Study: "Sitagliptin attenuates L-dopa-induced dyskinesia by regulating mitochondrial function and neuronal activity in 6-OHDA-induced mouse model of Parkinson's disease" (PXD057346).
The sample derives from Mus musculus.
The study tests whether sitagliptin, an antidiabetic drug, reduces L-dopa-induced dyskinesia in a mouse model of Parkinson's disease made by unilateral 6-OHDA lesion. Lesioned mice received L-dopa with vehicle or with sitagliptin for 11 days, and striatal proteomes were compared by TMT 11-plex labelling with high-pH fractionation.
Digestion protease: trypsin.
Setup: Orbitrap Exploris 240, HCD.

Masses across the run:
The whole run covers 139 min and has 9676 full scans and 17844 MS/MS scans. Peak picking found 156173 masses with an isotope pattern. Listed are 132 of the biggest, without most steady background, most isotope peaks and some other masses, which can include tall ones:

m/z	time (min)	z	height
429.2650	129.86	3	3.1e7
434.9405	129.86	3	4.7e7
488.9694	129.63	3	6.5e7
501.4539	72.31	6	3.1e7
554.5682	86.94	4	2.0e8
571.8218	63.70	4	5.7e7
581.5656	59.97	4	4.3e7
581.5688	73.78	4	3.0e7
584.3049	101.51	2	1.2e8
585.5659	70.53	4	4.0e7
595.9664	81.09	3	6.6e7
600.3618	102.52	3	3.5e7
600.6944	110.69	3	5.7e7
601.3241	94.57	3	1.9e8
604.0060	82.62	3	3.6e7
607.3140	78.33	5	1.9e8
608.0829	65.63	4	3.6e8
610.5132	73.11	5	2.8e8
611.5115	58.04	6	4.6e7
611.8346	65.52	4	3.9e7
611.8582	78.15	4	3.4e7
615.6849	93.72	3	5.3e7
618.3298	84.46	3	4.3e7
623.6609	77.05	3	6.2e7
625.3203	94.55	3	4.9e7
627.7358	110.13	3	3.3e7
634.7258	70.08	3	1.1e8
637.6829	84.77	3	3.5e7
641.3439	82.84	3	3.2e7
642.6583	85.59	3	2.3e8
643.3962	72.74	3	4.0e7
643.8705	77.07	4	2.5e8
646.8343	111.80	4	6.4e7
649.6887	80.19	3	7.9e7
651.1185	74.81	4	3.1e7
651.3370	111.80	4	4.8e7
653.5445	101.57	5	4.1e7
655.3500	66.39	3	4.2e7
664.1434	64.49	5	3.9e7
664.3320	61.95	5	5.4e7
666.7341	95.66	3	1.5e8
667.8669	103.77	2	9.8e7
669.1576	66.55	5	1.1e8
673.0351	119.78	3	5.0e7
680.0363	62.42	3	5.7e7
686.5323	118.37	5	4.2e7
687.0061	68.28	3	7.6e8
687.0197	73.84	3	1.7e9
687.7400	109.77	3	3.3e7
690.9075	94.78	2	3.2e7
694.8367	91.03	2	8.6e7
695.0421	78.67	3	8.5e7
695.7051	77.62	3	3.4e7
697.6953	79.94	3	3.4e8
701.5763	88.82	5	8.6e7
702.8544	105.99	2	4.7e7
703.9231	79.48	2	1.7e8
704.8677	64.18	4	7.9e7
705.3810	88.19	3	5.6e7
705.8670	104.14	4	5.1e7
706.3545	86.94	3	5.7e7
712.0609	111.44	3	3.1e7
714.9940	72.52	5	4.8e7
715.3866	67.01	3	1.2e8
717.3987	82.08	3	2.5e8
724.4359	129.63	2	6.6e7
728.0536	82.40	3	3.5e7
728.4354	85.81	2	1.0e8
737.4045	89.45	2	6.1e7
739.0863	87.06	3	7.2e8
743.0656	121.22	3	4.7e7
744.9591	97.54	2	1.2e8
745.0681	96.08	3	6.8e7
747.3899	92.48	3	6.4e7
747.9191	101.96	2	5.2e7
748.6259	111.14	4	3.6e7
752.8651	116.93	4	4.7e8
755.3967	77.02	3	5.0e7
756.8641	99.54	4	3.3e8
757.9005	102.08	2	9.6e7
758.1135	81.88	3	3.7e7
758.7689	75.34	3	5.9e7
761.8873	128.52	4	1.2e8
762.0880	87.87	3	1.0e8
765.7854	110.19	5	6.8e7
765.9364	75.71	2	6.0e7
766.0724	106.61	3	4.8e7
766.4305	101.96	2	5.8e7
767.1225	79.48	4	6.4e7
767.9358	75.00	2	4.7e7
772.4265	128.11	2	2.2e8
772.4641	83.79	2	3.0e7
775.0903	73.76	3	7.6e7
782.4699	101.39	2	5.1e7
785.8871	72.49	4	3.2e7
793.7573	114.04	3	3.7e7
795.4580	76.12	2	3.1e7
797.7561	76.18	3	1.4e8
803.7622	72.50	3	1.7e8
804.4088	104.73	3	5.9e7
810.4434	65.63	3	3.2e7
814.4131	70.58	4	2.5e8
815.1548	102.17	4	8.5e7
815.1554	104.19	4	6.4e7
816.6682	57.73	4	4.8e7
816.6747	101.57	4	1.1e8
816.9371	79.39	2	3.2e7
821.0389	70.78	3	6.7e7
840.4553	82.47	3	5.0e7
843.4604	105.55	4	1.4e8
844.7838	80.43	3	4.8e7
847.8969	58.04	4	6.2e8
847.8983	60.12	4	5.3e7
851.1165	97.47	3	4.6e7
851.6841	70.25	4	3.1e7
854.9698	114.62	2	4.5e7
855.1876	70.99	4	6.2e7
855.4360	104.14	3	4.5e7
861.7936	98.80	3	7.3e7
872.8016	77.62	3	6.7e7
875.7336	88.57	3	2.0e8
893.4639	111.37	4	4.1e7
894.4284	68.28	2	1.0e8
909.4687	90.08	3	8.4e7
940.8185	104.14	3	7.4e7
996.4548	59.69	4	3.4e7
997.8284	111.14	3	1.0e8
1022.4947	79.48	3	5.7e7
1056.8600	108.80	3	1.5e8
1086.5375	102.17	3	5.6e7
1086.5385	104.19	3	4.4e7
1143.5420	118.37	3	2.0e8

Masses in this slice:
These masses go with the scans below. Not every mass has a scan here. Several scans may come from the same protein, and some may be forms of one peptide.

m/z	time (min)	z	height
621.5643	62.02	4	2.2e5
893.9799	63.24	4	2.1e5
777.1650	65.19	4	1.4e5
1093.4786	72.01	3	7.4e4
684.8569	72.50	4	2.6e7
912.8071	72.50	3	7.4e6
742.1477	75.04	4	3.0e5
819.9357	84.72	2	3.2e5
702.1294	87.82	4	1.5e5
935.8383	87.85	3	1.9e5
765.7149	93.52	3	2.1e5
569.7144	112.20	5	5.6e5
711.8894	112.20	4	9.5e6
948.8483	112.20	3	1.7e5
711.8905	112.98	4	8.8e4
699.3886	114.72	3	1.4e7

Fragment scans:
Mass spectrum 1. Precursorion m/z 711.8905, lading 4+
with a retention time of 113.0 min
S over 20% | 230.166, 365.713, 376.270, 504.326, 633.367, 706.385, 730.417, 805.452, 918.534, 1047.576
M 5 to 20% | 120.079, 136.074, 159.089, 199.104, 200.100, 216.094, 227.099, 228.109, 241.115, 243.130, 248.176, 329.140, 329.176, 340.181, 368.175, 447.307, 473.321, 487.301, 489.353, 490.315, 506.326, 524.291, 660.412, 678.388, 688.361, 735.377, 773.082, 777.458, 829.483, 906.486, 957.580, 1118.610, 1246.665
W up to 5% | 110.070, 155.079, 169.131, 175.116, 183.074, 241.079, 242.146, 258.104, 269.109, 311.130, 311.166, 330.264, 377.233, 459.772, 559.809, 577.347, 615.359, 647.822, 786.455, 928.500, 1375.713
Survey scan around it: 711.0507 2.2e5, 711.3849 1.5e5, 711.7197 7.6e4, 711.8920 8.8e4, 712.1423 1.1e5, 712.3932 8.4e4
Peak annotations: Imm-F (120.08), PE-CO internal (199.10), AQ internal (200.10), QS internal (216.09), PE internal (227.10), cleaved tag (230.17), QL internal (242.15), LE internal (243.13), QE internal (258.10), EAQ-H2O internal (311.13), SQL-H2O internal (311.17), EAQ internal (329.14), SQL internal (329.18), y4²⁺ (365.71), y1 (376.27), b1 (377.23), y2-NH3 (487.30), b2 (490.32), y2 (504.33), b3 (577.35), y3-H2O (615.36), y3 (633.37), a4 (678.39), b4 (706.39), y4 (730.42), a5 (777.46), b5 (805.45), y5 (829.48), b6 (918.53), b7 (1047.58), b8 (1118.61), b9 (1246.67), b10 (1375.71)
Best candidate: (+229.16)-FLSEVLEAQEAQSQLLVPEQK(+229.16)
Confidence in the match: 99%
Runners-up: none in contention
From: Inositol polyphosphate 5-phosphatase OCRL (Ocrl, Q6NVF0)

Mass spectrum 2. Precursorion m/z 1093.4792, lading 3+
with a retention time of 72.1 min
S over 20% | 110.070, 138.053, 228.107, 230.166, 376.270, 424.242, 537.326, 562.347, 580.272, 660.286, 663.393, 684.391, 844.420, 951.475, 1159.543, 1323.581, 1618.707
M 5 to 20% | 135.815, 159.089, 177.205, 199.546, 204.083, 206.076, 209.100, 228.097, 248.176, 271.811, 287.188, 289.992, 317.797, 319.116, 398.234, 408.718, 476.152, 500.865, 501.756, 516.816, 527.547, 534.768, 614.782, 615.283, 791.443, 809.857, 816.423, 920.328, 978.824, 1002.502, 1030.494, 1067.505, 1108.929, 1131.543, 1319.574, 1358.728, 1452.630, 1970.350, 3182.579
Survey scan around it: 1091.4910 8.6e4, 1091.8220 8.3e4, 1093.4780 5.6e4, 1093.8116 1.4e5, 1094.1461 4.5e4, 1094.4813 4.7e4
Peak annotations: Imm-H (110.07), Imm-W (159.09), AH internal (209.10), cleaved tag (230.17), b1 (287.19), y1 (376.27), b2 (424.24), C(+57.02)WE internal (476.15), b3 (537.33), y2 (562.35), b7²⁺ (580.27), b8²⁺ (660.29), y3 (663.39), b4 (684.39), y4 (791.44), b11²⁺ (809.86), a5 (816.42), b5 (844.42), y5 (951.48), a6 (1002.50), b6 (1030.49), a7 (1131.54), b7 (1159.54), b8 (1319.57), y8 (1323.58), y9 (1452.63), b11 (1618.71)
Best candidate: (+229.16)-GHLFC(+57.02)WEC(+57.02)LGEAHEPC(+57.02)DC(+57.02)QTWK(+229.16)
Confidence in the match: 99%
Runners-up: none in contention
From: Ankyrin repeat and IBR domain-containing protein 1 (Ankib1, Q6ZPS6)

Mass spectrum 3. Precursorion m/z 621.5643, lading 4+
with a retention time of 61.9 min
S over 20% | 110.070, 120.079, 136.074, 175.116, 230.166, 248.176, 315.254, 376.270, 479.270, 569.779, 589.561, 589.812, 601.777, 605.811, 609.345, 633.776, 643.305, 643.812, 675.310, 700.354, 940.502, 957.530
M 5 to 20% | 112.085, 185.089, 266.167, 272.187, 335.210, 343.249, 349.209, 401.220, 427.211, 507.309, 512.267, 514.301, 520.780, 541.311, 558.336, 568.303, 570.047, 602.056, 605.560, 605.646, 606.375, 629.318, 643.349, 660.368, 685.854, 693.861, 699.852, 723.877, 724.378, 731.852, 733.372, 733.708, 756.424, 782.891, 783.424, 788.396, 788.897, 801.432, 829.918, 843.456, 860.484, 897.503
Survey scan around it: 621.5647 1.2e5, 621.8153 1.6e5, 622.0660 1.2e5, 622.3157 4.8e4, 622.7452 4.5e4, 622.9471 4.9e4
Peak annotations: Imm-R-NH3 (112.09), Imm-F (120.08), y1 (175.12), cleaved tag (230.17), y4²⁺ (266.17), a1 (315.25), b1 (343.25), y3-NH3 (401.22), PSLE internal (427.21), y8²⁺ (479.27), y4-NH3 (514.30), b3-CH4SO (541.31), precursor-CH4SO⁴⁺ (605.56), precursor-CH4SO⁴⁺ M+1 (605.81), y10²⁺ (609.35), b8²⁺ (633.78), y5 (660.37), y12²⁺ (723.88), y12²⁺ M+1 (724.38), y6-NH3 (756.42), y13²⁺ (788.40), y13²⁺ M+1 (788.90), y7-NH3 (843.46), y7 (860.48), y8-NH3 (940.50), y8 (957.53)
Best candidate: (+229.16)-IM(+15.99)DRM(+15.99)ENDFLPSLELSRR
Confidence in the match: 99%
Runners-up: none in contention
From: Inositol polyphosphate 5-phosphatase OCRL (Ocrl, Q6NVF0)

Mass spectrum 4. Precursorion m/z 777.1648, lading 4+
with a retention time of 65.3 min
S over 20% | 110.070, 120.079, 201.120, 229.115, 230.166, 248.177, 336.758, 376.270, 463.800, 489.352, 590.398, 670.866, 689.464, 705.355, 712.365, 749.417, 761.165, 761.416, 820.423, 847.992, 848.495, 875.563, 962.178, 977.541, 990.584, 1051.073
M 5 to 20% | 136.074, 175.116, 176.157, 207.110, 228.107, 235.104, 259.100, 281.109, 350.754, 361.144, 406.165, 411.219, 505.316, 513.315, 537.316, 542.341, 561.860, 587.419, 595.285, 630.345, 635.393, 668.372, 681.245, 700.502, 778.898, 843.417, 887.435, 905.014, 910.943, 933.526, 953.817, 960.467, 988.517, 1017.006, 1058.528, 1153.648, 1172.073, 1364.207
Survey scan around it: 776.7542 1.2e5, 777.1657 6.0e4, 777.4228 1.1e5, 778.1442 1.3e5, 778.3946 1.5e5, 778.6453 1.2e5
Peak annotations: Imm-F (120.08), Imm-Y (136.07), cleaved tag (230.17), b2²⁺ (350.75), y1 (376.27), b4²⁺ (463.80), y4²⁺ (513.32), b5²⁺ (537.32), b1 (587.42), y3 (668.37), y7²⁺ (670.87), b2 (700.50), precursor-CH4SO⁴⁺ (761.17), precursor-CH4SO⁴⁺ M+1 (761.42), y9²⁺ (778.90), y10²⁺ (843.42), y12²⁺ (960.47), y13²⁺ (1017.01)
Best candidate: (+229.16)-K(+229.16)IPEM(+15.99)LFSETDGEEK(+229.16)YEK(+229.16)
Confidence in the match: 99%
Runners-up: none in contention
From: Cytoplasmic dynein 2 heavy chain 1 (Dync2h1, Q45VK7)

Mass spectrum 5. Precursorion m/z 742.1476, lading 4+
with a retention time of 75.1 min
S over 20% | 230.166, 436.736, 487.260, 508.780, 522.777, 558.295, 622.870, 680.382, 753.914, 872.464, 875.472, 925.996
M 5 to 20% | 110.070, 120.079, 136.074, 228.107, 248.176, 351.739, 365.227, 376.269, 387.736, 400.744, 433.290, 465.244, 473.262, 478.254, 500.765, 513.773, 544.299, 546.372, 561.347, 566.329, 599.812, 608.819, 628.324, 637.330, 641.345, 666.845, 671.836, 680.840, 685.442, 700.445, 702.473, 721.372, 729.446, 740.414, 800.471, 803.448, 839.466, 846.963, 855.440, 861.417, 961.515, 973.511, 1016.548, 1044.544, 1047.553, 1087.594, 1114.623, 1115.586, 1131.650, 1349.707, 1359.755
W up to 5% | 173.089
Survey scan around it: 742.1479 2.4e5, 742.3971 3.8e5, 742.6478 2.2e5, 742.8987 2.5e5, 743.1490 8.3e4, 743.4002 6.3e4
Peak annotations: Imm-F (120.08), TA internal (173.09), cleaved tag (230.17), y4²⁺ (351.74), y1 (376.27), y2 (433.29), b7²⁺ (436.74), b8-H2O²⁺ (478.25), b8²⁺ (487.26), b9-H2O²⁺ (513.77), b9²⁺ (522.78), y3 (546.37), b10²⁺ (558.30), y8²⁺ (566.33), b11-H2O²⁺ (599.81), b11²⁺ (608.82), y9²⁺ (622.87), b12-H2O²⁺ (628.32), b12²⁺ (637.33), y16³⁺ (641.35), b13-H2O²⁺ (671.84), y10²⁺ (680.38), b13²⁺ (680.84), y4-NH3 (685.44), y4 (702.47), b14-H2O²⁺ (721.37), b6-NH3 (740.41), y11²⁺ (753.91), y5-NH3 (800.47), y12²⁺ (803.45), y13²⁺ (846.96), b7-NH3 (855.44), b16²⁺ (861.42), b7 (872.46), y14²⁺ (875.47), y15²⁺ (926.00), y16²⁺ (961.52), b8 (973.51), a9 (1016.55), b9 (1044.54), y18²⁺ (1047.55), a10 (1087.59), y8-NH3 (1114.62), b10 (1115.59), y8 (1131.65), y10 (1359.76)
Best candidate: (+229.16)-RGTGGVDTAATGSVFDISNLDRLGK(+229.16)
Confidence in the match: 99%
Runners-up: none in contention
From: Creatine kinase U-type, mitochondrial (Ckmt1, P30275)

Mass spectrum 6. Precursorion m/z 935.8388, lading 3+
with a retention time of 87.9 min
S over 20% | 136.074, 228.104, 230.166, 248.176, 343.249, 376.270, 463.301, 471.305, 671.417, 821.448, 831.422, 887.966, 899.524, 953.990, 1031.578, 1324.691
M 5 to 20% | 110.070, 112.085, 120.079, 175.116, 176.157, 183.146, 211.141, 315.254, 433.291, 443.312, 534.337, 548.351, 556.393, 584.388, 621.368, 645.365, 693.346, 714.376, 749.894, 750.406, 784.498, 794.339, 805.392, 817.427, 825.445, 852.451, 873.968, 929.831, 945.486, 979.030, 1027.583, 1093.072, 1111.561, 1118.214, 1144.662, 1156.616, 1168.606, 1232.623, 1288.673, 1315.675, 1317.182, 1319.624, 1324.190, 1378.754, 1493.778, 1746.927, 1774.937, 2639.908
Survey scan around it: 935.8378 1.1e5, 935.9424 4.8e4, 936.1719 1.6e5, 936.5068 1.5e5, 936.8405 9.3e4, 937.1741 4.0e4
Peak annotations: Imm-R-NH3 (112.09), Imm-Y (136.07), LP-CO internal (183.15), LP internal (211.14), cleaved tag (230.17), a1 (315.25), b1 (343.25), y1 (376.27), a2 (443.31), y2 (463.30), b2 (471.31), y3 (534.34), a3 (556.39), b3 (584.39), y4 (621.37), y10-H2O²⁺ (645.37), b4 (671.42), b10²⁺ (714.38), b11²⁺ (749.89), y5 (750.41), b5 (784.50), y6 (821.45), y13²⁺ (825.45), b12²⁺ (831.42), b13²⁺ (887.97), b6 (899.52), precursor-H2O³⁺ (929.83), y15-NH3²⁺ (945.49), y15²⁺ (953.99), b7 (1027.58), y8 (1031.58), b17²⁺ (1093.07), y18²⁺ (1111.56), y9 (1144.66), b8 (1156.62), y11 (1378.75), y12 (1493.78), a13 (1746.93), b13 (1774.94)
Best candidate: (+229.16)-LQISLDQERDAYLPLAESASK(+229.16)
Confidence in the match: 99%
Runners-up: none in contention
From: Cytoplasmic dynein 2 heavy chain 1 (Dync2h1, Q45VK7)

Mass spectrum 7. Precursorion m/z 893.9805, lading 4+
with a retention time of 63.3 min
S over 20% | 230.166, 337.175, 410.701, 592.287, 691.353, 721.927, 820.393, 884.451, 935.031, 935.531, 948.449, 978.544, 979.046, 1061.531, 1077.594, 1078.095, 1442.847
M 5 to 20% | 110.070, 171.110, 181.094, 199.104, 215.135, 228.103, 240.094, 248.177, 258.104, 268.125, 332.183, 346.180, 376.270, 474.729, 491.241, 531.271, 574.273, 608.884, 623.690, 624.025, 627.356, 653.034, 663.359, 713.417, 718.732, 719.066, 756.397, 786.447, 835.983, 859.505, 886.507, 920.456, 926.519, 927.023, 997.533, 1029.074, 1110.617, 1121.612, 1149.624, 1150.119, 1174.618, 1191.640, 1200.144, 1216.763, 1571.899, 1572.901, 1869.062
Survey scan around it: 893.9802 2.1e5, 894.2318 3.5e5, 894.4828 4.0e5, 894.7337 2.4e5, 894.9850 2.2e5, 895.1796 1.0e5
Peak annotations: PT-CO internal (171.11), PT-H2O internal (181.09), PT internal (199.10), LT internal (215.14), cleaved tag (230.17), EQ-H2O internal (240.09), EQ internal (258.10), y1 (376.27), b2 (491.24), b3-H2O (574.27), b3 (592.29), y6²⁺ (608.88), y12³⁺ (623.69), y12³⁺ M+1 (624.03), b4-CH4SO (627.36), a4 (663.36), b4 (691.35), y8-NH3²⁺ (713.42), y15³⁺ (718.73), y15³⁺ M+1 (719.07), y8²⁺ (721.93), b5-CH4SO (756.40), y9²⁺ (786.45), b5 (820.39), y10²⁺ (835.98), y5 (859.51), b6-CH4SO (884.45), y11²⁺ (886.51), a6 (920.46), y12-NH3²⁺ (926.52), y12-NH3²⁺ M+1 (927.02), y12²⁺ (935.03), y12²⁺ M+1 (935.53), b6 (948.45), y13²⁺ (978.54), y13²⁺ M+1 (979.05), b7-CH4SO (997.53), y14²⁺ (1029.07), b7 (1061.53), y15²⁺ (1077.59), y15²⁺ M+1 (1078.10), b8-CH4SO (1110.62), y17²⁺ (1149.62), y17²⁺ M+1 (1150.12), b8 (1174.62), y18-NH3²⁺ (1191.64), y18²⁺ (1200.14), y6 (1216.76), y8 (1442.85), y9 (1571.90), y9 M+1 (1572.90), y12 (1869.06)
Best candidate: (+229.16)-NM(+15.99)TVEQLLTGSPTSPTVEPEK(+229.16)PTREK(+229.16)
Confidence in the match: 99%
Runners-up: none in contention
From: (E3-independent) E2 ubiquitin-conjugating enzyme UBE2O (Ube2o, Q6ZPJ3)

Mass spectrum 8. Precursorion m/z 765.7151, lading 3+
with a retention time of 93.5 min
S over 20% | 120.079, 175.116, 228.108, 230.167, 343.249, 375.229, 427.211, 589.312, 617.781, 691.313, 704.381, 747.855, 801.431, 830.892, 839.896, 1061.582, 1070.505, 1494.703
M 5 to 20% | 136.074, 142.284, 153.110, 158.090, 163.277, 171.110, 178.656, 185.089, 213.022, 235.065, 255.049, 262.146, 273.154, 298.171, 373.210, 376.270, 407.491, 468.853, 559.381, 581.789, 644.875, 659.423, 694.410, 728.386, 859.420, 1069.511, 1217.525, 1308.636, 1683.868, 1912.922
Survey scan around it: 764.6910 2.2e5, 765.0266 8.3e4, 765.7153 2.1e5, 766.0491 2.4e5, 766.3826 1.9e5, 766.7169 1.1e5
Peak annotations: Imm-F (120.08), y1-NH3 (158.09), y1 (175.12), PS internal (185.09), cleaved tag (230.17), y2 (262.15), LPS internal (298.17), b1 (343.25), b4²⁺ (373.21), y3 (375.23), PSLE internal (427.21), b3 (589.31), b8²⁺ (617.78), b9²⁺ (691.31), y6 (704.38), b4-NH3 (728.39), b10²⁺ (747.86), y7 (801.43), b12-H2O²⁺ (830.89), b12²⁺ (839.90), b5-NH3 (859.42), y9 (1061.58), b8-NH3 (1217.53), b10 (1494.70)
Best candidate: (+229.16)-IMDRMENDFLPSLELSR
Confidence in the match: 99%
Runners-up: none in contention
From: Inositol polyphosphate 5-phosphatase OCRL (Ocrl, Q6NVF0)

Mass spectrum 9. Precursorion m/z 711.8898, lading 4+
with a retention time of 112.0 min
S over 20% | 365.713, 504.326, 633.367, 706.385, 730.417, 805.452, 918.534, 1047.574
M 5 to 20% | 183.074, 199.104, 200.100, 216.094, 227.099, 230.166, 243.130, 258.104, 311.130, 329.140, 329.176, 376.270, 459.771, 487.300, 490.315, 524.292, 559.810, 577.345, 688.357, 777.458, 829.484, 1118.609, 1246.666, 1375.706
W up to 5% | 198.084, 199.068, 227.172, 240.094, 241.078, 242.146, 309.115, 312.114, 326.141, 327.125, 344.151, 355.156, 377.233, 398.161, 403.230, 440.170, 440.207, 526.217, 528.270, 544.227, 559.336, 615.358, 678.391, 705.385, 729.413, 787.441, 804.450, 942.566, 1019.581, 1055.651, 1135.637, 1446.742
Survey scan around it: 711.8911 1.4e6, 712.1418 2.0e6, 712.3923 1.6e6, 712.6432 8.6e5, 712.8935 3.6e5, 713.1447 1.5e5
The same precursor as scan 1. Shared peaks include scan 1's b9, b10, y1, y2, y3, y4, y4²⁺ and y5.
Peak annotations: QS-H2O internal (198.08), PE-CO internal (199.10), AQ internal (200.10), QS internal (216.09), PE internal (227.10), LL internal (227.17), cleaved tag (230.17), QE-H2O internal (240.09), QL internal (242.15), LE internal (243.13), QE internal (258.10), EAQ-H2O internal (311.13), QSQ-H2O internal (326.14), EAQ internal (329.14), SQL internal (329.18), QSQ internal (344.15), PEQ internal (355.16), y4²⁺ (365.71), y1 (376.27), b1 (377.23), y2-NH3 (487.30), b2 (490.32), y2 (504.33), b3-H2O (559.34), b3 (577.35), y3-H2O (615.36), y3 (633.37), a4 (678.39), b4 (706.39), y4 (730.42), a5 (777.46), b5-H2O (787.44), b5 (805.45), y5 (829.48), b6 (918.53), y6 (942.57), a7 (1019.58), b7 (1047.57), y7 (1055.65), b8 (1118.61), b9 (1246.67), b10 (1375.71), b11 (1446.74)
Best candidate: (+229.16)-FLSEVLEAQEAQSQLLVPEQK(+229.16)
Confidence in the match: 99%
Runners-up: none in contention
From: Inositol polyphosphate 5-phosphatase OCRL (Ocrl, Q6NVF0)

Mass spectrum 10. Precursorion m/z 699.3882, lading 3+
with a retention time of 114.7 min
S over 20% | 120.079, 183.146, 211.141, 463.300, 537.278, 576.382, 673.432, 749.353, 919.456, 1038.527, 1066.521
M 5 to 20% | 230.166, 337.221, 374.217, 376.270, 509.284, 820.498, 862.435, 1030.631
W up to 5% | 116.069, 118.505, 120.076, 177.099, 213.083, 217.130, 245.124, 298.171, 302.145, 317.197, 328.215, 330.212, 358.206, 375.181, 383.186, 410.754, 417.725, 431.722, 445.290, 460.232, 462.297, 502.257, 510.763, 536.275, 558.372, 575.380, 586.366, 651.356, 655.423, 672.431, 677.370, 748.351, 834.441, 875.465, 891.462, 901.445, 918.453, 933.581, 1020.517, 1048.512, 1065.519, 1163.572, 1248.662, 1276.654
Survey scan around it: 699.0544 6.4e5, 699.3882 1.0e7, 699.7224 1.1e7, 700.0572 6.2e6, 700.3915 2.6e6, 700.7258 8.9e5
Peak annotations: Imm-F (120.08), PL-CO internal (183.15), PL internal (211.14), PD internal (213.08), FP-CO internal (217.13), cleaved tag (230.17), FP internal (245.12), PLS internal (298.17), GFP internal (302.15), b1 (317.20), y4-H2O²⁺ (328.22), y4²⁺ (337.22), FPL internal (358.21), b2 (374.22), y1 (376.27), PDIG internal (383.19), y5²⁺ (410.75), y2-H2O (445.29), y2 (463.30), a3 (509.28), b3 (537.28), y3-H2O (558.37), y3 (576.38), y4-H2O (655.42), y4 (673.43), b5 (749.35), y5 (820.50), a6 (834.44), b6 (862.44), a7 (891.46), b7-H2O (901.45), b7 (919.46), y6 (933.58), y7 (1030.63), a8 (1038.53), b8-H2O (1048.51), b8 (1066.52), b9 (1163.57), a10 (1248.66), b10 (1276.65)
Best candidate: (+229.16)-SGYPDIGFPLFPLSK(+229.16)
Confidence in the match: 99%
Runners-up: none in contention
From: (E3-independent) E2 ubiquitin-conjugating enzyme UBE2O (Ube2o, Q6ZPJ3)

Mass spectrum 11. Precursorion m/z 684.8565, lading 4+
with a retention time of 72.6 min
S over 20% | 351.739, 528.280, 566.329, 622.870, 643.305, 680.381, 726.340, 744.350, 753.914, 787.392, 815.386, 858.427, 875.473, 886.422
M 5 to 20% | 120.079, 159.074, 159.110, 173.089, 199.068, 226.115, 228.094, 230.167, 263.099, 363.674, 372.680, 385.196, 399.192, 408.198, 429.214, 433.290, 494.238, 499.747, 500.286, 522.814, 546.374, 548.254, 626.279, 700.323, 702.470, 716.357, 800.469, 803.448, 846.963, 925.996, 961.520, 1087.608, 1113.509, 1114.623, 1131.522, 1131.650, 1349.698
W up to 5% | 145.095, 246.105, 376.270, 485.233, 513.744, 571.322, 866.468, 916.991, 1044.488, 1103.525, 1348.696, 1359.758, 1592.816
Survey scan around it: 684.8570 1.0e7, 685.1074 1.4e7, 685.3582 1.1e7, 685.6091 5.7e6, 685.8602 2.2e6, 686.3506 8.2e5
Against scan 5, the neutral mass is about 229.16 Da lighter. Recurring here: that scan's y10, y10²⁺, y11²⁺, y12²⁺, y13²⁺, y14²⁺, y15²⁺ and y16²⁺. Shifted by that mass, divided by the ion's charge: that scan's b7 to 643.31, b8 to 744.35, b8²⁺ to 372.68, b9 to 815.39, b9²⁺ to 408.20.
Peak annotations: Imm-F (120.08), TA-CO internal (145.10), GT internal (159.07), TA internal (173.09), TGS-H2O internal (228.09), cleaved tag (230.17), TGS internal (246.11), FD internal (263.10), y4²⁺ (351.74), b8-H2O²⁺ (363.67), b8²⁺ (372.68), y1 (376.27), b9-H2O²⁺ (399.19), b9²⁺ (408.20), b5 (429.21), y2 (433.29), b11-H2O²⁺ (485.23), b11²⁺ (494.24), a6 (500.29), b12-H2O²⁺ (513.74), y7²⁺ (522.81), b6 (528.28), y3 (546.37), y8²⁺ (566.33), y9²⁺ (622.87), b7-NH3 (626.28), b7 (643.31), y10²⁺ (680.38), y4 (702.47), a8 (716.36), b8-H2O (726.34), b8 (744.35), y11²⁺ (753.91), a9 (787.39), y5-NH3 (800.47), y12²⁺ (803.45), b9 (815.39), y13²⁺ (846.96), a10 (858.43), y14-H2O²⁺ (866.47), y14²⁺ (875.47), b10 (886.42), y15-H2O²⁺ (916.99), y15²⁺ (926.00), y16²⁺ (961.52), b12 (1044.49), a13 (1103.53), b13-H2O (1113.51), y8-NH3 (1114.62), b13 (1131.52), y8 (1131.65), y10 (1359.76)
Best candidate: RGTGGVDTAATGSVFDISNLDRLGK(+229.16)
Confidence in the match: 99%
Runners-up: none in contention
From: Creatine kinase U-type, mitochondrial (Ckmt1, P30275)

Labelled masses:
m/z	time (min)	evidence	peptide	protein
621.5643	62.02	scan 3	(+229.16)-IM(+15.99)DRM(+15.99)ENDFLPSLELSRR	Ocrl
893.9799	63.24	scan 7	(+229.16)-NM(+15.99)TVEQLLTGSPTSPTVEPEK(+229.16)PTREK(+229.16)	Ube2o
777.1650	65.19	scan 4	(+229.16)-K(+229.16)IPEM(+15.99)LFSETDGEEK(+229.16)YEK(+229.16)	Dync2h1
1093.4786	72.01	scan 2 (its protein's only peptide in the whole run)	(+229.16)-GHLFC(+57.02)WEC(+57.02)LGEAHEPC(+57.02)DC(+57.02)QTWK(+229.16)	Ankib1 (rests on one peptide)
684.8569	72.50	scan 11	RGTGGVDTAATGSVFDISNLDRLGK(+229.16)	Ckmt1
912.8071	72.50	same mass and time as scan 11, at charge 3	RGTGGVDTAATGSVFDISNLDRLGK(+229.16)	Ckmt1
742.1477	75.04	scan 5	(+229.16)-RGTGGVDTAATGSVFDISNLDRLGK(+229.16)	Ckmt1
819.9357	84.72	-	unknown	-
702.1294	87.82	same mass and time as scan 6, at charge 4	(+229.16)-LQISLDQERDAYLPLAESASK(+229.16)	Dync2h1
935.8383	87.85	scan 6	(+229.16)-LQISLDQERDAYLPLAESASK(+229.16)	Dync2h1
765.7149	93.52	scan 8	(+229.16)-IMDRMENDFLPSLELSR	Ocrl
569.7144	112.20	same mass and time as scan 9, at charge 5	(+229.16)-FLSEVLEAQEAQSQLLVPEQK(+229.16)	Ocrl
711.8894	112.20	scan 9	(+229.16)-FLSEVLEAQEAQSQLLVPEQK(+229.16)	Ocrl
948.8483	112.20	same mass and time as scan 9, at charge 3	(+229.16)-FLSEVLEAQEAQSQLLVPEQK(+229.16)	Ocrl
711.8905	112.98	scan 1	(+229.16)-FLSEVLEAQEAQSQLLVPEQK(+229.16)	Ocrl
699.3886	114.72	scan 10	(+229.16)-SGYPDIGFPLFPLSK(+229.16)	Ube2o

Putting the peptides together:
- Scans 1, 3, 8 and 9: 3 peptides of Inositol polyphosphate 5-phosphatase OCRL (Ocrl, Q6NVF0). These scans cover residues 107-127 and 552-569 of its 900 residues.
- Scans 4 and 6: 2 peptides of Cytoplasmic dynein 2 heavy chain 1 (Dync2h1, Q45VK7). These scans cover residues 2818-2835 and 3480-3500 of its 4306 residues.
- Scans 7 and 10: 2 peptides of (E3-independent) E2 ubiquitin-conjugating enzyme UBE2O (Ube2o, Q6ZPJ3). These scans cover residues 823-848 and 1245-1259 of its 1288 residues.